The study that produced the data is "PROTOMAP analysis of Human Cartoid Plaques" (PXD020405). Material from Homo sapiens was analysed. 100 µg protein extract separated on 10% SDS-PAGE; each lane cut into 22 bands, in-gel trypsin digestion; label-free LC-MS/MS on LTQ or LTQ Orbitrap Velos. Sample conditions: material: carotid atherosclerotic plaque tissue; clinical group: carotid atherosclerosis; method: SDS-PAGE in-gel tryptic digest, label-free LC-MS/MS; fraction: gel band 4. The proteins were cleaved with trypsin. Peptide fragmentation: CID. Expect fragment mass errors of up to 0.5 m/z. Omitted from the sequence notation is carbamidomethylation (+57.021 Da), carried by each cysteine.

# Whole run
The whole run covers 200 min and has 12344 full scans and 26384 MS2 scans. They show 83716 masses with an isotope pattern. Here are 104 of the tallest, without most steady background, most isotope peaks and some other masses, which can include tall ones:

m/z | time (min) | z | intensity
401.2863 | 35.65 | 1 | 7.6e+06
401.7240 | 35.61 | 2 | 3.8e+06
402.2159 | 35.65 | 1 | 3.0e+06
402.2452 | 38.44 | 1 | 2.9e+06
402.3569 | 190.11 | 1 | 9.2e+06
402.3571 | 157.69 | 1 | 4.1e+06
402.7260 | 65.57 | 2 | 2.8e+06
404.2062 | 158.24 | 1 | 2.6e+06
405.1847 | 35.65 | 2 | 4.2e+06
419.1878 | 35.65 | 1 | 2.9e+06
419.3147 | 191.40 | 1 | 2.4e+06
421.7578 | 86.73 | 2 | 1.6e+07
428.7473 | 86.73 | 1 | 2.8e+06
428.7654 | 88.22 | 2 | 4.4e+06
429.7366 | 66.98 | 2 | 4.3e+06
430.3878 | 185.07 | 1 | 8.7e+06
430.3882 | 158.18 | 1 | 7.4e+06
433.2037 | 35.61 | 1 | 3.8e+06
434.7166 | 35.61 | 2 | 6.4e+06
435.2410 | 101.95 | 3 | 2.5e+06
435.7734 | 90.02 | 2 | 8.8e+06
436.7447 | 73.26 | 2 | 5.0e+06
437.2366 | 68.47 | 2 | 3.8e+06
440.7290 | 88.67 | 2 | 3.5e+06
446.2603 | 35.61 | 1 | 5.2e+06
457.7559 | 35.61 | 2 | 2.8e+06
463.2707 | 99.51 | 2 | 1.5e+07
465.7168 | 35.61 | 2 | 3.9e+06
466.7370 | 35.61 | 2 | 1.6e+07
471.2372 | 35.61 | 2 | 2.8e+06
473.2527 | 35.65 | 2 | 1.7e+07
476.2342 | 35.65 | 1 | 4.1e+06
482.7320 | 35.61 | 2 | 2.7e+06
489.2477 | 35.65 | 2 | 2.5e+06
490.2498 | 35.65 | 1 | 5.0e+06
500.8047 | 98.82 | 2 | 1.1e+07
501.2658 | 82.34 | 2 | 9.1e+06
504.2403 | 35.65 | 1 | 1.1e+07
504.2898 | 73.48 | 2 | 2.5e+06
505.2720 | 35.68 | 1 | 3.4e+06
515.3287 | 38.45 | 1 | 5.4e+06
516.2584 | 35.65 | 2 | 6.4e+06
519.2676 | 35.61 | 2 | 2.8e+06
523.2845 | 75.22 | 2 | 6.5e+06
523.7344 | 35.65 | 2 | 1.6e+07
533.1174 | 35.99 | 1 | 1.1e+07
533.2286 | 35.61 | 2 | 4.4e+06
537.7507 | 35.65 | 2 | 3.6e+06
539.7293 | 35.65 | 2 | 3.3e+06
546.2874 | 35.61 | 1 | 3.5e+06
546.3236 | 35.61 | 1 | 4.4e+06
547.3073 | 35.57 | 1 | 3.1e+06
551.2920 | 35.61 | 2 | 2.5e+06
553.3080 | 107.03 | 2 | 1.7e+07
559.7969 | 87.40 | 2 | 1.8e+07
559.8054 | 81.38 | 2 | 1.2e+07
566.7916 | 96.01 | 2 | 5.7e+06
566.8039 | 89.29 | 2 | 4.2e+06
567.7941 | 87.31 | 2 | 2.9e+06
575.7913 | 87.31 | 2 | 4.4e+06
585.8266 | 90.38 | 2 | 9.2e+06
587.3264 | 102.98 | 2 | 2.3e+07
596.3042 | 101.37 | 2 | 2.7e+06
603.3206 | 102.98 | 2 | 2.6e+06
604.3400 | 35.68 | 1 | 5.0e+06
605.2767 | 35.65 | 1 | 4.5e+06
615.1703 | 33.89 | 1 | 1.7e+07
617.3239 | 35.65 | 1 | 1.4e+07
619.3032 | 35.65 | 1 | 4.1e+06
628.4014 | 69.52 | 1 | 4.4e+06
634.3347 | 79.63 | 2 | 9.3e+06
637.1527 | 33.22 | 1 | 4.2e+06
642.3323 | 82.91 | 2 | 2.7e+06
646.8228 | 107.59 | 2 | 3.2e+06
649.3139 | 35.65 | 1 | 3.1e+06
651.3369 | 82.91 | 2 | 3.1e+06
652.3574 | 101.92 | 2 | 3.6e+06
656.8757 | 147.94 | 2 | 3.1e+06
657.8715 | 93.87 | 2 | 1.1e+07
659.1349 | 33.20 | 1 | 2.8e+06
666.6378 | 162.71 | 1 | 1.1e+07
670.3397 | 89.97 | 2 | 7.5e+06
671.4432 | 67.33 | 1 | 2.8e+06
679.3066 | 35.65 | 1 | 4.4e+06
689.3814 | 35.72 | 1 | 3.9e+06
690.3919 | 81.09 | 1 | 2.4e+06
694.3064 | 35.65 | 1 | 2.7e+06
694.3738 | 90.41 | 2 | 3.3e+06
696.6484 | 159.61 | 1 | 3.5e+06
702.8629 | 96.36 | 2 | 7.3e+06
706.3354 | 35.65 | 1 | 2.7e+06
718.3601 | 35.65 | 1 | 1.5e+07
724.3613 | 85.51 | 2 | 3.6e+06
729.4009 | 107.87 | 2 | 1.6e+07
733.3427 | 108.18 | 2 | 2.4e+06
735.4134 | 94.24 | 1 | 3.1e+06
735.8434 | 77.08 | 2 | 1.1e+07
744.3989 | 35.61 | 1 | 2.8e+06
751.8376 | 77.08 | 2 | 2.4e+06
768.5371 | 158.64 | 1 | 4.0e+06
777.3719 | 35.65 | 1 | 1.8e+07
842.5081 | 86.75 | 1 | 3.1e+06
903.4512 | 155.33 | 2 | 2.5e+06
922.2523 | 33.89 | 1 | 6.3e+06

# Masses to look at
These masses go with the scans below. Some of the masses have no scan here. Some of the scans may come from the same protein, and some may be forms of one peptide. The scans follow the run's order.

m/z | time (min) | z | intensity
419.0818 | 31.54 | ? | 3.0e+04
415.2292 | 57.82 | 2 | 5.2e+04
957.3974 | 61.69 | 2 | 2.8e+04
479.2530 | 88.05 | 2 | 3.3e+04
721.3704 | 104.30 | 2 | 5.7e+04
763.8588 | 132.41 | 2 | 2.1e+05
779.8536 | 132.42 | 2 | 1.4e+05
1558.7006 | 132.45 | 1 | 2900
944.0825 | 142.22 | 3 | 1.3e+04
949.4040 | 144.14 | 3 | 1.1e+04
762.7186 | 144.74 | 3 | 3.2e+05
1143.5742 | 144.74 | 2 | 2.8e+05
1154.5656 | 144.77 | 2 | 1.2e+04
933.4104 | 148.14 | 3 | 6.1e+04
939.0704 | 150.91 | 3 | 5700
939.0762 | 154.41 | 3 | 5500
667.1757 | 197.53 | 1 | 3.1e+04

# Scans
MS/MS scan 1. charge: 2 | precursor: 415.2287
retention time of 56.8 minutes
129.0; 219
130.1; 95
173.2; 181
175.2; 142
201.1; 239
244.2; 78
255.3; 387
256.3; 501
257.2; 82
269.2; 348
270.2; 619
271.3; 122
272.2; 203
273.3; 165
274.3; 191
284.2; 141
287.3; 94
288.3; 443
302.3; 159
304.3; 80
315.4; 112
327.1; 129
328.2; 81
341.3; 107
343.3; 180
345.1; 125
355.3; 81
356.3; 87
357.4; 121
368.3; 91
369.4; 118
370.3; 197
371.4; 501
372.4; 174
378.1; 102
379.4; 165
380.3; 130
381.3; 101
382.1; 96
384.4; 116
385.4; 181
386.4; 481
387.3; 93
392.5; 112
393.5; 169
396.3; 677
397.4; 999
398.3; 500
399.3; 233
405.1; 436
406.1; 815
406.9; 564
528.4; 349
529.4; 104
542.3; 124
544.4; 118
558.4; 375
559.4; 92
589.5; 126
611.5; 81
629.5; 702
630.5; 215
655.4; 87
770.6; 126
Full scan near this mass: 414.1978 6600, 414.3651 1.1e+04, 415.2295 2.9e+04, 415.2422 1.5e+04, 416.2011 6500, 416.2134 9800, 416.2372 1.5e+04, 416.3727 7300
Likeliest peptide: VTAASGAPR, probability 60%
From: Erythropoietin receptor (EPOR, P19235), if the peptide is right
Annotation:
- 175.2: y1 +R
- 558.4: y6
- 629.5: y7 +A
- 201.1: b2 +VT
- 655.4: b8
- 611.5: y7-H2O
- 173.2: a2
- 272.2: y2 or b3
- 343.3: y3 or b4
- 406.1: precursor-H2O²⁺
- 559.4: y6+i
- 630.5: y7+i

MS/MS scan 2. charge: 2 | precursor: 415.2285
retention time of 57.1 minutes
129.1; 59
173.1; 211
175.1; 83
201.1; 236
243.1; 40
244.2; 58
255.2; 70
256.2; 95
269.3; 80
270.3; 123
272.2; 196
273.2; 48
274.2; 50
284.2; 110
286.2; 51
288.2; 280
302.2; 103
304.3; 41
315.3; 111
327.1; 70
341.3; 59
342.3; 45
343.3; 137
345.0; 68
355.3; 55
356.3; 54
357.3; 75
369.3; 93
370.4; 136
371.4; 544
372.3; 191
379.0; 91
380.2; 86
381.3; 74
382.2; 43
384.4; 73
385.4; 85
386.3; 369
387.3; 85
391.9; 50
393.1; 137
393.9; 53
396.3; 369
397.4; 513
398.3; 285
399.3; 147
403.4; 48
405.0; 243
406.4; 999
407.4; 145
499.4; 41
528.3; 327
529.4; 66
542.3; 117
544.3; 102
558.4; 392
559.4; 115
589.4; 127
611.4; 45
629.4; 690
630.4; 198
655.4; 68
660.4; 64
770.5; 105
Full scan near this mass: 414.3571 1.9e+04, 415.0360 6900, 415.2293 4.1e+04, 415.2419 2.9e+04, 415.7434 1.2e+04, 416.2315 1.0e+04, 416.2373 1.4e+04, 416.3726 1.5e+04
Likeliest peptide: VTAASGAPR, probability 90%
From: Erythropoietin receptor (EPOR, P19235)
Annotation:
- 175.1: y1 +R
- 558.4: y6
- 629.4: y7 +A
- 201.1: b2 +VT
- 655.4: b8
- 611.4: y7-H2O
- 173.1: a2
- 272.2: y2 or b3
- 315.3: y7²⁺ or a4
- 343.3: y3 or b4
- 406.4: precursor-H2O²⁺
- 559.4: y6+i
- 630.4: y7+i

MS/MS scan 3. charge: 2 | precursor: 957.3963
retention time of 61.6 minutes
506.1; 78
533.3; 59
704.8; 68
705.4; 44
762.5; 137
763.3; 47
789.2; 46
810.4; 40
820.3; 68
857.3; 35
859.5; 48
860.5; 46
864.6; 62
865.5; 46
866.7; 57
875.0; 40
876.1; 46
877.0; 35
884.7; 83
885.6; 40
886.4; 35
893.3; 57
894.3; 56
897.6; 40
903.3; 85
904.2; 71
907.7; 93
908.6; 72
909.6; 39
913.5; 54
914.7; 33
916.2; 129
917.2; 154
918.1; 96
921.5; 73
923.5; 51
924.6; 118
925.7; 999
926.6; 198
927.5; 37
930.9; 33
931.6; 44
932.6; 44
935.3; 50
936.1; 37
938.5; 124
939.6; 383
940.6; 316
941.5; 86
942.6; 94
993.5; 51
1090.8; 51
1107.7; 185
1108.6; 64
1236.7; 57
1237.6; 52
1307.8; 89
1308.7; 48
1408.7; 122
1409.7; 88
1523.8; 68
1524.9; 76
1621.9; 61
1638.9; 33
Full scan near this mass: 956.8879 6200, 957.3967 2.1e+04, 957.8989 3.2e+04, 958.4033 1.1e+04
Likeliest peptide: M[Oxidation]QEQEETM[Oxidation]WRQEEK, probability 45%
From: Golgin subfamily A member 6-like protein 6 (GOLGA6L6, A8MZA4), if the peptide is right
Annotation:
- 884.7: b13²⁺
- 857.3: y6-H2O

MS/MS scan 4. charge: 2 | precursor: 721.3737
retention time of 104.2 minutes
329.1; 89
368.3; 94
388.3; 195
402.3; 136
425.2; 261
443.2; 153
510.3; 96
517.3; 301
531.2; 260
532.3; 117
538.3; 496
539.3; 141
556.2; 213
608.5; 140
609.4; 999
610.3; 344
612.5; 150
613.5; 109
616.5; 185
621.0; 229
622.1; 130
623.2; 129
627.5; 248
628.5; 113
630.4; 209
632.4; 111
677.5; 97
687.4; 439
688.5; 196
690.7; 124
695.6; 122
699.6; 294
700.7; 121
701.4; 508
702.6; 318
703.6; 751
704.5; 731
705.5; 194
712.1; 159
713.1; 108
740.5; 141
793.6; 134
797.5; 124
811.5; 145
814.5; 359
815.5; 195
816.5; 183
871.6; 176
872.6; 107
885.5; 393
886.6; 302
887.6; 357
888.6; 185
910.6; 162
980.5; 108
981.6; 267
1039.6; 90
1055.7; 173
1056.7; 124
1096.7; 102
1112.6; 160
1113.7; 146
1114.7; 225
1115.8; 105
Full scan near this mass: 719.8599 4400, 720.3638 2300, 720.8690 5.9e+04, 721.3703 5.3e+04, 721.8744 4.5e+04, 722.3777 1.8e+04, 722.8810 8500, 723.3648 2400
Likeliest peptide: AATASPTRGPEGTPK via the M+1 peak, probability 25%
From: Complement component C1q receptor (CD93, Q9NPY3), if the peptide is right
Annotation:
- 531.2: y5
- 910.6: b10
- 1096.7: b12 +EG
- 402.3: y4 or b5
- 1039.6: y10 or b11
- 712.1: precursor-H2O²⁺
- 532.3: y5+i

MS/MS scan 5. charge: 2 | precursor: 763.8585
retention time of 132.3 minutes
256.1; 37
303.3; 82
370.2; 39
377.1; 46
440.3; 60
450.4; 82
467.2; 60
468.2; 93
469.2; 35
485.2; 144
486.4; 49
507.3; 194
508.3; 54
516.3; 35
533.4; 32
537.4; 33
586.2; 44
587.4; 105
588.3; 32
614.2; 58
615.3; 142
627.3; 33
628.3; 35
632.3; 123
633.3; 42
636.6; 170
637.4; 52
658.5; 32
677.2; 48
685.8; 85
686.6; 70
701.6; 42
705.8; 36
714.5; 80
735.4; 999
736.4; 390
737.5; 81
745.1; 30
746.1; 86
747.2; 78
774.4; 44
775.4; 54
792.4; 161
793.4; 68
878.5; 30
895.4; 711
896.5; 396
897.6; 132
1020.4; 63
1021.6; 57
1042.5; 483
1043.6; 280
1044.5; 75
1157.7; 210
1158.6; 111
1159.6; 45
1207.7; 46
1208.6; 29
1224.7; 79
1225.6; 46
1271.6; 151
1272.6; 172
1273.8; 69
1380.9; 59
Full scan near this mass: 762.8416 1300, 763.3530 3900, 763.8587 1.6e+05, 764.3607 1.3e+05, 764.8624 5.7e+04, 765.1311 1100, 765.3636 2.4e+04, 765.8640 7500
Likeliest peptide: VGVNDFCPMGFGVK, probability 99%
From: Biglycan (BGN, P21810)
Annotation:
- 303.3: y3 +GVK
- 450.4: y4 +F
- 507.3: y5 +G
- 735.4: y7 +PM
- 895.4: y8 +C
- 1042.5: y9 +F
- 1157.7: y10 +D
- 1271.6: y11 +N
- 636.6: y11²⁺
- 685.8: y12²⁺ +V
- 714.5: y13²⁺ +G
- 256.1: b3 +VGV
- 370.2: b4 +N
- 485.2: b5 +D
- 632.3: b6 +F
- 792.4: b7 +C
- 1020.4: b9 +PM
- 1224.7: b11 +GF
- 878.5: y8-NH3
- 467.2: b5-H2O
- 468.2: b5-NH3
- 614.2: b6-H2O
- 615.3: b6-NH3
- 774.4: b7-H2O
- 775.4: b7-NH3
- 1207.7: b11-NH3
- 469.2: b5-NH3+i
- 486.4: b5+i
- 508.3: y5+i
- 633.3: b6+i
- 736.4: y7+i
- 793.4: b7+i
- 896.5: y8+i
- 1043.6: y9+i
- 1158.6: y10+i
- 1208.6: b11-NH3+i
- 1225.6: b11+i

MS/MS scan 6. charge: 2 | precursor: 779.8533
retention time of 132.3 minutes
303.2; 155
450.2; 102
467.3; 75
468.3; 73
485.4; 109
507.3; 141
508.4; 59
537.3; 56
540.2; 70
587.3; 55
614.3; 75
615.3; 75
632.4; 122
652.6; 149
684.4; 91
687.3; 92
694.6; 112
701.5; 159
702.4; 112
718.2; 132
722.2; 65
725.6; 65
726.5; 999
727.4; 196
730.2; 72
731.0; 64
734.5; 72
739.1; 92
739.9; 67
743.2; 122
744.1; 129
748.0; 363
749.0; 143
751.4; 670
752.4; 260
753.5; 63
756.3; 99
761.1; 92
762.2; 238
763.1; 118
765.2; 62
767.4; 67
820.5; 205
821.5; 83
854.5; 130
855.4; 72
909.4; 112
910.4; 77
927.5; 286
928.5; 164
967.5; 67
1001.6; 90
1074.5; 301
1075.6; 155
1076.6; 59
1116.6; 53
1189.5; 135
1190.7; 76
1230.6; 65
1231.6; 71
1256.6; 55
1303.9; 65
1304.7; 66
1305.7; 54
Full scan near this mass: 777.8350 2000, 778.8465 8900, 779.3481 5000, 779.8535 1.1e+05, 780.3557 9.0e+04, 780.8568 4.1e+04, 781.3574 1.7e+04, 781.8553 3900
Relative to scan 5, this peptide measures about 31.99 Da heavier. Shared peaks include that scan's b5, b6, y3, y4 and y5. Shifted by that mass: scan 5's b11 to 1256.6, y7 to 767.4, y8 to 927.5, y9 to 1074.5, y10 to 1189.5.
Likeliest peptide: VGVNDFCPM[Dioxidation]GFGVK, probability 85%
From: Biglycan (BGN, P21810)
Annotation:
- 303.2: y3 +GVK
- 450.2: y4 +F
- 507.3: y5 +G
- 767.4: y7 +PM[Dioxidation]
- 927.5: y8 +C
- 1074.5: y9 +F
- 1189.5: y10 +D
- 652.6: y11²⁺ +N
- 485.4: b5
- 632.4: b6 +F
- 1256.6: b11
- 467.3: b5-H2O
- 614.3: b6-H2O
- 508.4: y5+i
- 928.5: y8+i
- 1075.6: y9+i
- 1190.7: y10+i

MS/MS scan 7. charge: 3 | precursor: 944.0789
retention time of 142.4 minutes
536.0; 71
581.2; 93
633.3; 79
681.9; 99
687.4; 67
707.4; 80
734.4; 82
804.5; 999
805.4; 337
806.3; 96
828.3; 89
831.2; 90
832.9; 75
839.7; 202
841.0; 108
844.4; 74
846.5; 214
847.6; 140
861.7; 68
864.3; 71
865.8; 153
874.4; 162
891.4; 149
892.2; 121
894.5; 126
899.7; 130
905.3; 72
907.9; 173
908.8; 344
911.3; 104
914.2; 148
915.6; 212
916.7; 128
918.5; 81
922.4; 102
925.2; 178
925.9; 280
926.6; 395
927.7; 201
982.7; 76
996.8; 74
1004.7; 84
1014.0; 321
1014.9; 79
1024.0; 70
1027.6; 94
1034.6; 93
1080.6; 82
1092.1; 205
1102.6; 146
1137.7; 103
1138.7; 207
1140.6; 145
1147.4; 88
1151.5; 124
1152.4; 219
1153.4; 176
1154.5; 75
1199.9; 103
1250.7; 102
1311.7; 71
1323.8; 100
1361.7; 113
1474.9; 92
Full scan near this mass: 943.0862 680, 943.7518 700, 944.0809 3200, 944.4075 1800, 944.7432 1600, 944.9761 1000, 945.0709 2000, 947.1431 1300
Likeliest peptide: NMNCIEM[Dioxidation]GGNPLENSGFEPGAFDGLK, probability 30%; NM[Dioxidation]NCIEMGGNPLENSGFEPGAFDGLK, probability 5%
From: Biglycan (BGN, P21810), if the peptide is right
Annotation (top candidate):
- 707.4: y7
- 804.5: y8 +P
- 1080.6: y10 +FE
- 1137.7: y11 +G
- 839.7: y16²⁺
- 633.3: b5
- 1250.7: b11
- 1014.0: b18²⁺
- 1199.9: b22²⁺
- 734.4: y14²⁺ or a6
- 925.2: y18²⁺ or b7
- 805.4: y8+i

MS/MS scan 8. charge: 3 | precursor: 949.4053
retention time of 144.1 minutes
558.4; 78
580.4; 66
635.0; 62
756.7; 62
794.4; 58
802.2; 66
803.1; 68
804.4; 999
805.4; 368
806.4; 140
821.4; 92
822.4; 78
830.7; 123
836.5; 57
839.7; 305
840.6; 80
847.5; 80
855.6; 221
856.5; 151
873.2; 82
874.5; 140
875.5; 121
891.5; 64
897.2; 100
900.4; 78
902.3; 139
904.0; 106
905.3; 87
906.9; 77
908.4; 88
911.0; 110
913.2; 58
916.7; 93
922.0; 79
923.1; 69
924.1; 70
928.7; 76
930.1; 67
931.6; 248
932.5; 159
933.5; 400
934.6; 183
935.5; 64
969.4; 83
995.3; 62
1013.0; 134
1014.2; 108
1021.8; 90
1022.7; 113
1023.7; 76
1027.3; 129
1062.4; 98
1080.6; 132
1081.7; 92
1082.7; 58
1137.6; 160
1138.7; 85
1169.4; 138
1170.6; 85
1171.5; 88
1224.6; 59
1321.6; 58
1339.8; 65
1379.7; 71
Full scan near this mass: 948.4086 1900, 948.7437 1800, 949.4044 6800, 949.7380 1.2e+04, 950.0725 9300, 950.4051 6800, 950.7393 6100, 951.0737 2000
Likeliest peptide: NM[Dioxidation]NCIEM[Oxidation]GGNPLENSGFEPGAFDGLK, probability 35%
From: Biglycan (BGN, P21810), if the peptide is right
Annotation:
- 804.4: y8
- 933.5: y9 +E
- 1080.6: y10 +F
- 1137.6: y11 +G
- 1224.6: y12 +S
- 839.7: y16²⁺
- 794.4: b6
- 1169.4: b10
- 1379.7: b12 +PL
- 855.6: b15²⁺ +ENS
- 1021.8: b18²⁺ +GFE
- 1321.6: y13-NH3
- 1013.0: b18-H2O²⁺
- 1027.3: y20²⁺ or a9
- 805.4: y8+i
- 934.6: y9+i
- 1081.7: y10+i
- 1138.7: y11+i
- 1170.6: b10+i

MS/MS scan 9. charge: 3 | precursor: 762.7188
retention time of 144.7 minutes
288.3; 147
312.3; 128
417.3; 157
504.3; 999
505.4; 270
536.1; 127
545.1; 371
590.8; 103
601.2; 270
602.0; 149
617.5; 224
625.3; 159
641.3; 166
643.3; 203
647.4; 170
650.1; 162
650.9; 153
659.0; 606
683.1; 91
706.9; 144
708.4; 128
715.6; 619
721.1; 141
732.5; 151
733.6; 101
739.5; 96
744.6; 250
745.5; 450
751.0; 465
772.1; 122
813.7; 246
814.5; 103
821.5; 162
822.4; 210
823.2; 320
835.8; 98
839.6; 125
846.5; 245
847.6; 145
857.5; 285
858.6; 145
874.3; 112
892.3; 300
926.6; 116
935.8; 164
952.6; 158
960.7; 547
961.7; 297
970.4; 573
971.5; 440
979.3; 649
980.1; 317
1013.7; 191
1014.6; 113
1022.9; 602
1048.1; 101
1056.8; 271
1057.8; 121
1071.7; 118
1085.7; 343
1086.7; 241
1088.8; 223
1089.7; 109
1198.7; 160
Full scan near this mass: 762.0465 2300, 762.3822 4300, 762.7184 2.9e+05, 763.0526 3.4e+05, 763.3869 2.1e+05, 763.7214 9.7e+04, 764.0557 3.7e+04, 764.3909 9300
Likeliest peptide: EISPDTTLLDLQNNDISELR, probability 99%
From: Biglycan (BGN, P21810)
Annotation:
- 288.3: y2 +LR
- 417.3: y3 +E
- 504.3: y4 +S
- 617.5: y5 +I
- 732.5: y6 +D
- 846.5: y7 +N
- 960.7: y8 +N
- 1088.8: y9 +Q
- 545.1: y9²⁺
- 659.0: y11²⁺ +DL
- 715.6: y12²⁺ +L
- 772.1: y13²⁺ +L
- 822.4: y14²⁺ +T
- 979.3: y17²⁺ +PDT
- 1022.9: y18²⁺ +S
- 643.3: b6
- 857.5: b8 +TL
- 970.4: b9 +L
- 1085.7: b10 +D
- 1198.7: b11 +L
- 721.1: b13²⁺ +QN
- 835.8: b15²⁺ +ND
- 892.3: b16²⁺ +I
- 935.8: b17²⁺ +S
- 1056.8: b19²⁺ +EL
- 1071.7: y9-NH3
- 312.3: b3-H2O
- 625.3: b6-H2O
- 952.6: b9-H2O
- 926.6: b17-H2O²⁺
- 505.4: y4+i
- 847.6: y7+i
- 858.6: b8+i
- 961.7: y8+i
- 971.5: b9+i
- 1086.7: b10+i
- 1089.7: y9+i

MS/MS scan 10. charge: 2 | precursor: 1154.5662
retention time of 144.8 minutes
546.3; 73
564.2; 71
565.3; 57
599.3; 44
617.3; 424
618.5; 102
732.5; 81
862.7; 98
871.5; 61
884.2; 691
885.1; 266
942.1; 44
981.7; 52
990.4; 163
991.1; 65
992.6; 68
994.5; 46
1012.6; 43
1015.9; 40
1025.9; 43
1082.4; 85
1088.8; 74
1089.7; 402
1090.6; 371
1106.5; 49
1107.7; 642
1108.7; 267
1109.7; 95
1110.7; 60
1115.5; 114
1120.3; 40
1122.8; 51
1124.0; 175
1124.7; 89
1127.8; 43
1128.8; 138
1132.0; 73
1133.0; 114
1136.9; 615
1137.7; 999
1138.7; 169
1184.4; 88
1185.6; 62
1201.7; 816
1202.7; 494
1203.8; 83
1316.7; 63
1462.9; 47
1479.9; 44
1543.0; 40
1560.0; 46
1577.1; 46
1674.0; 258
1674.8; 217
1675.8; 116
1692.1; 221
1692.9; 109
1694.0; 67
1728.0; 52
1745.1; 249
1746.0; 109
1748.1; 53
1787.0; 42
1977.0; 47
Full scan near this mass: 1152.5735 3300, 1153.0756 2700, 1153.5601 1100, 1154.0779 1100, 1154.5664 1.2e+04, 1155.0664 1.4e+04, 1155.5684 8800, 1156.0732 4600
Likeliest peptide: EISPDTTLLDLQNNDISELR and a sodium ion in place of a proton (+21.982 Da), position not fixed by the fragments, probability 40%
From: Biglycan (BGN, P21810), if the peptide is right
Annotation:
- 617.3: y5
- 732.5: y6 +D
- 1088.8: y9 +QNN
- 1201.7: y10 +L
- 1316.7: y11 +D
- 1543.0: y13 +LL
- 1745.1: y15 +TT
- 564.2: b5
- 992.6: b9
- 1107.7: b10 +D
- 1462.9: b13 +LQN
- 1577.1: b14 +N
- 1728.0: y15-NH3
- 546.3: b5-H2O
- 1089.7: b10-H2O
- 1674.0: b15-H2O
- 1787.0: b16-H2O
- 618.5: y5+i
- 1108.7: b10+i
- 1202.7: y10+i
- 1674.8: b15-H2O+i
- 1746.0: y15+i

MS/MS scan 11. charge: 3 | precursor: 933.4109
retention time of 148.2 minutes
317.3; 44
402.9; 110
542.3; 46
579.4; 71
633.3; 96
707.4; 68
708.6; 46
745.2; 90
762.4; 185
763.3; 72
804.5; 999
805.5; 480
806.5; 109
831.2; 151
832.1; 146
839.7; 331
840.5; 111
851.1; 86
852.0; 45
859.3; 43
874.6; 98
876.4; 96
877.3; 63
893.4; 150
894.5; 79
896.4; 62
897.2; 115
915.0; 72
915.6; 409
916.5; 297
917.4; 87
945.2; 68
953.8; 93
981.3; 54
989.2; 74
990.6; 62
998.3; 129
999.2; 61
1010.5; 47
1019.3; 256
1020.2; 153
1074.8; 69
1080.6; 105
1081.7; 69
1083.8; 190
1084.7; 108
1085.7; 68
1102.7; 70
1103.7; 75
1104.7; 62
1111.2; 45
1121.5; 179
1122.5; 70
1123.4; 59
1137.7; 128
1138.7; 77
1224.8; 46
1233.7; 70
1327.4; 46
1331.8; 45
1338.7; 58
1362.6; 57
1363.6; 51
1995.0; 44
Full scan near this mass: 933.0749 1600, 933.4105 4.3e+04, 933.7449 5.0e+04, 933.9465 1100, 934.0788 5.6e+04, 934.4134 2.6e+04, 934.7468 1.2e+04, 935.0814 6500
Likeliest peptide: NMNCIEMGGNPLENSGFEPGAFDGLK, probability 99%
From: Biglycan (BGN, P21810)
Annotation:
- 317.3: y3 +GLK
- 579.4: y5 +FD
- 707.4: y7 +GA
- 804.5: y8 +P
- 402.9: y8²⁺
- 1080.6: y10 +FE
- 1137.7: y11 +G
- 1224.8: y12 +S
- 1338.7: y13 +N
- 839.7: y16²⁺ +PLE
- 896.4: y17²⁺ +N
- 953.8: y19²⁺ +GG
- 1019.3: y20²⁺ +M
- 1083.8: y21²⁺ +E
- 633.3: b5
- 762.4: b6 +E
- 893.4: b7 +M
- 1121.5: b10 +GGN
- 1331.8: b12 +PL
- 1995.0: b18
- 998.3: b18²⁺
- 915.6: y9-H2O
- 876.4: b7-NH3
- 851.1: b16-H2O²⁺
- 989.2: b18-H2O²⁺
- 831.2: b15²⁺ or y16-NH3²⁺
- 763.3: b6+i
- 805.5: y8+i
- 877.3: b7-NH3+i
- 894.5: b7+i
- 916.5: y9-H2O+i
- 1081.7: y10+i
- 1122.5: b10+i
- 1138.7: y11+i

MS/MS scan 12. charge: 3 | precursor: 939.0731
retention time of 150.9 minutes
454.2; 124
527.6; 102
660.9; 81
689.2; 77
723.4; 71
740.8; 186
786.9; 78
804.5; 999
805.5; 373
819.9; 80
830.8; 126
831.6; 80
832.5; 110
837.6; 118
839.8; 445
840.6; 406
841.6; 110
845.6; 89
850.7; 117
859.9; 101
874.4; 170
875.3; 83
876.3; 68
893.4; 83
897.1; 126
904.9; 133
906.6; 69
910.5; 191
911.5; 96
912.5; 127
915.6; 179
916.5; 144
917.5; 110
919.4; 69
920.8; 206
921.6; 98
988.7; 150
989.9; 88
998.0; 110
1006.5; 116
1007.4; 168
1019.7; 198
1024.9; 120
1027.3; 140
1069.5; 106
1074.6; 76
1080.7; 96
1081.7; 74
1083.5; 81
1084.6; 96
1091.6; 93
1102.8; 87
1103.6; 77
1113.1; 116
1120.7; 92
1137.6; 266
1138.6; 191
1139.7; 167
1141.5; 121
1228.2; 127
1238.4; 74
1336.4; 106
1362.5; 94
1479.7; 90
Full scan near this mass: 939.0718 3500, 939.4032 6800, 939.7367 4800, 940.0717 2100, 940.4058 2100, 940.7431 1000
Likeliest peptide: NMNCIEMGGN[Deamidated]P[Oxidation]LENSGFEPGAFDGLK, probability 25%; NMN[Deamidated]CIEM[Oxidation]GGNPLENSGFEPGAFDGLK, probability 25%; N[Deamidated]MNCIEM[Oxidation]GGNPLENSGFEPGAFDGLK, probability 20%; NMNCIEM[Oxidation]GGN[Deamidated]PLENSGFEPGAFDGLK, probability 10%
From: Biglycan (BGN, P21810)
Annotation (top candidate):
- 804.5: y8
- 1080.7: y10 +FE
- 1137.6: y11 +G
- 904.9: y17²⁺
- 893.4: b7
- 1007.4: b9 +GG
- 839.8: b15²⁺
- 1006.5: b18²⁺ +GFE
- 1074.6: b20-H2O²⁺
- 805.5: y8+i
- 1081.7: y10+i
- 1138.6: y11+i

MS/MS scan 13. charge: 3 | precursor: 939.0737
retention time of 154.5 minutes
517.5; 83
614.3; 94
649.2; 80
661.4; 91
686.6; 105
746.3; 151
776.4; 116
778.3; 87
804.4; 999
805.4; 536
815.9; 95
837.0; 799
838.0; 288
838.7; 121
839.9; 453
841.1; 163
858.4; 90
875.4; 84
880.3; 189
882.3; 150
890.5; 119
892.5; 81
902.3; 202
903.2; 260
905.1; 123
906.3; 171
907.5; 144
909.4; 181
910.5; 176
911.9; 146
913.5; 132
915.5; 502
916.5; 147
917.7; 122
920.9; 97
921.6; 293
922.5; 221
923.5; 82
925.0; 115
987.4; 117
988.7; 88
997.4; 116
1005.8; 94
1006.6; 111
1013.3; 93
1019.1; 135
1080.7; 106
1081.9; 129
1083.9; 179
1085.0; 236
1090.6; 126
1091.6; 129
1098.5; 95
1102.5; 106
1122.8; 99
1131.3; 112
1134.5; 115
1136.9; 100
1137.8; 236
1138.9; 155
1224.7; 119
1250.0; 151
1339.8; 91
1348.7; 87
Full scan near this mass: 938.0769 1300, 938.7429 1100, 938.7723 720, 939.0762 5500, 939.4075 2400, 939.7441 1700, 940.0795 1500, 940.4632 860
Likeliest peptide: NM[Oxidation]NCIEMGGNPLEN[Deamidated]SGFEPGAFDGLK, probability 45%; NM[Oxidation]NCIEMGGN[Deamidated]PLENSGFEPGAFDGLK, probability 20%; NM[Oxidation]NCIEMGGNPLENSGFEPGAFDGLK via the M+1 peak, probability 10%
From: Biglycan (BGN, P21810), if the peptide is right
Annotation (top candidate):
- 804.4: y8
- 1080.7: y10 +FE
- 1137.8: y11 +G
- 1224.7: y12 +S
- 1339.8: y13 +N[Deamidated]
- 649.2: b5
- 778.3: b6 +E
- 909.4: b7 +M
- 1006.6: b18²⁺
- 915.5: y9-H2O
- 839.9: b15²⁺ or y16²⁺
- 1083.9: b20²⁺ or y21²⁺
- 805.4: y8+i
- 916.5: y9-H2O+i
- 1138.9: y11+i

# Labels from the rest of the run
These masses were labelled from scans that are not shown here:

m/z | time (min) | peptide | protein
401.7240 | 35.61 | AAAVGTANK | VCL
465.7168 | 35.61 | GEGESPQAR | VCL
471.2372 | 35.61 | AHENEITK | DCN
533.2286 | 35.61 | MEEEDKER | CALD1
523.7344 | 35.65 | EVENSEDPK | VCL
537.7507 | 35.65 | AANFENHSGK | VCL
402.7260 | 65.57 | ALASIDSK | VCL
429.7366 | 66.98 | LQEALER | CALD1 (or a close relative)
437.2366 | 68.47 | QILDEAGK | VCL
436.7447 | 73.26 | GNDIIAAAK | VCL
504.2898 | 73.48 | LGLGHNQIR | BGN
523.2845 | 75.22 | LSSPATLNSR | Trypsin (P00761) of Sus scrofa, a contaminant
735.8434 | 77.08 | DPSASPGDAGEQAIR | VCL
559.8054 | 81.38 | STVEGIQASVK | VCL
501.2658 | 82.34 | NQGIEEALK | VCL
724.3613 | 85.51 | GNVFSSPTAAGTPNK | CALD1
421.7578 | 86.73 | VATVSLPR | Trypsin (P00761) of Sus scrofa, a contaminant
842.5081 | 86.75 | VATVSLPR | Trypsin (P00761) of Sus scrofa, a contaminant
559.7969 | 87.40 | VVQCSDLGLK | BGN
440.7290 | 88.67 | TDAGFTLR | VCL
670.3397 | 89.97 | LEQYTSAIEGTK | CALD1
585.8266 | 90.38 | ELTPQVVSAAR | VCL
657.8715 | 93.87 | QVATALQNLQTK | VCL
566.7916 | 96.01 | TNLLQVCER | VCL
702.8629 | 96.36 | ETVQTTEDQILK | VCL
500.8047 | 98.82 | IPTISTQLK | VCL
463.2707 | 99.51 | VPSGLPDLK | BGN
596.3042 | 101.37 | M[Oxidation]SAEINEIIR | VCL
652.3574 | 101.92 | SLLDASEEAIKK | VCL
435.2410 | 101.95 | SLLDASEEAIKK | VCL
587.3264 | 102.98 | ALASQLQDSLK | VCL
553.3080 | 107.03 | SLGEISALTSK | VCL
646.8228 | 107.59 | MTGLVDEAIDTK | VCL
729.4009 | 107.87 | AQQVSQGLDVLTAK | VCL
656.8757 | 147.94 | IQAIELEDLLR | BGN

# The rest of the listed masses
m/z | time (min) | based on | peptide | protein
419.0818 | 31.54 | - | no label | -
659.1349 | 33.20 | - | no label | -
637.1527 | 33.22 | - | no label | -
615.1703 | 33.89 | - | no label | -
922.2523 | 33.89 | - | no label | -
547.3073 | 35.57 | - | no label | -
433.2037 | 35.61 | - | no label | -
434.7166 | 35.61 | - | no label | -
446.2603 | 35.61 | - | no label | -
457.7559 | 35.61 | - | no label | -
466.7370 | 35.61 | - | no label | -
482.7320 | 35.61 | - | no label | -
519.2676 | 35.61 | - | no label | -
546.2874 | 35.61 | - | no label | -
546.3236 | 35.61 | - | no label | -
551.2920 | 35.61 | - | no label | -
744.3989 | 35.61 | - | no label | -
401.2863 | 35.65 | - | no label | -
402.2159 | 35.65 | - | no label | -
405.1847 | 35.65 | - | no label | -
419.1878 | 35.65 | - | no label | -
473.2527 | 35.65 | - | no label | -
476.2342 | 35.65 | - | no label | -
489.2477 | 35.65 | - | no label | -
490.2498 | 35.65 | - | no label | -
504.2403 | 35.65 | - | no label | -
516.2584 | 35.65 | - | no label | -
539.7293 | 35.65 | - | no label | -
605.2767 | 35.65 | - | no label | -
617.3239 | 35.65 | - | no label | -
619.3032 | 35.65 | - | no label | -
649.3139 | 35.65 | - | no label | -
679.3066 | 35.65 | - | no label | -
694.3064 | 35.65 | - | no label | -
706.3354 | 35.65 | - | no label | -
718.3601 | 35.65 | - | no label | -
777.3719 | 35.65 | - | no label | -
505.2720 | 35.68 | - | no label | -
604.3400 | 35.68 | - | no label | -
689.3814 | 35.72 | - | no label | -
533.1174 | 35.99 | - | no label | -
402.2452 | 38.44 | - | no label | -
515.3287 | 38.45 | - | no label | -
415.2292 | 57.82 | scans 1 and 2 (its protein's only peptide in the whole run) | VTAASGAPR | EPOR (rests on one peptide)
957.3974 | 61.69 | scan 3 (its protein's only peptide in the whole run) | M[Oxidation]QEQEETM[Oxidation]WRQEEK (only a guess) | GOLGA6L6, if the peptide is right (rests on one peptide)
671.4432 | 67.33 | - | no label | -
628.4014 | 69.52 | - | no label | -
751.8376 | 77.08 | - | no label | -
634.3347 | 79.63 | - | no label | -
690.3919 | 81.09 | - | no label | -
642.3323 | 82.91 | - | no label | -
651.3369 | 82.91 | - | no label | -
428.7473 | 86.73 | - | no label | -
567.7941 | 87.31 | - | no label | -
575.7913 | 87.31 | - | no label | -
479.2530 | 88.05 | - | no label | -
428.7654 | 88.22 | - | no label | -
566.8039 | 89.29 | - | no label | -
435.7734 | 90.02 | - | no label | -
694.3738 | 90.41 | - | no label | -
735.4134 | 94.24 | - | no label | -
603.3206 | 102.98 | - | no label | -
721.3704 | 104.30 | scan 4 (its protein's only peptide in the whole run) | AATASPTRGPEGTPK via the M+1 peak (only a guess) | CD93, if the peptide is right (rests on one peptide)
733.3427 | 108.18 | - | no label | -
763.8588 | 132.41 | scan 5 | VGVNDFCPMGFGVK | BGN
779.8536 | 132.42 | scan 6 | VGVNDFCPM[Dioxidation]GFGVK | BGN
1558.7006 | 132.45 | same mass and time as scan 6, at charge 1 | VGVNDFCPM[Dioxidation]GFGVK | BGN
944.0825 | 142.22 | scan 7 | NMNCIEM[Dioxidation]GGNPLENSGFEPGAFDGLK (only a guess) | BGN, if the peptide is right
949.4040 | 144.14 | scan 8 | NM[Dioxidation]NCIEM[Oxidation]GGNPLENSGFEPGAFDGLK (only a guess) | BGN, if the peptide is right
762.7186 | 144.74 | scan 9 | EISPDTTLLDLQNNDISELR | BGN
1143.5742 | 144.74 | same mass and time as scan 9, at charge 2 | EISPDTTLLDLQNNDISELR | BGN
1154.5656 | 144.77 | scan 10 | EISPDTTLLDLQNNDISELR, carrying a sodium ion in place of a proton (+21.982 Da) at an undetermined site (only a guess) | BGN, if the peptide is right
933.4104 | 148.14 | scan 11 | NMNCIEMGGNPLENSGFEPGAFDGLK | BGN
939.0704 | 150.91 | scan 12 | NMNCIEMGGN[Deamidated]P[Oxidation]LENSGFEPGAFDGLK (site uncertain) | BGN
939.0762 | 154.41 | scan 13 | NM[Oxidation]NCIEMGGNPLEN[Deamidated]SGFEPGAFDGLK (only a guess) | BGN, if the peptide is right
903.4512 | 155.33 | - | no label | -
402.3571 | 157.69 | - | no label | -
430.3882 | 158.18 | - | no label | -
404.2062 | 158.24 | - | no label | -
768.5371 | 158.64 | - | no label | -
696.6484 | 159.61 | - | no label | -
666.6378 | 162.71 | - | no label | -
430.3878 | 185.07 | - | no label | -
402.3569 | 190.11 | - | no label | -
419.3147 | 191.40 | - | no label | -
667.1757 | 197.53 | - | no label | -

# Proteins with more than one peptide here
- Scans 5, 6, 9, 11 and 12: 3 peptides of Biglycan (BGN, P21810). These scans cover residues 87-106, 184-209 and 315-328 of its 368 residues. Scans 7, 8, 10 and 13 may belong here too.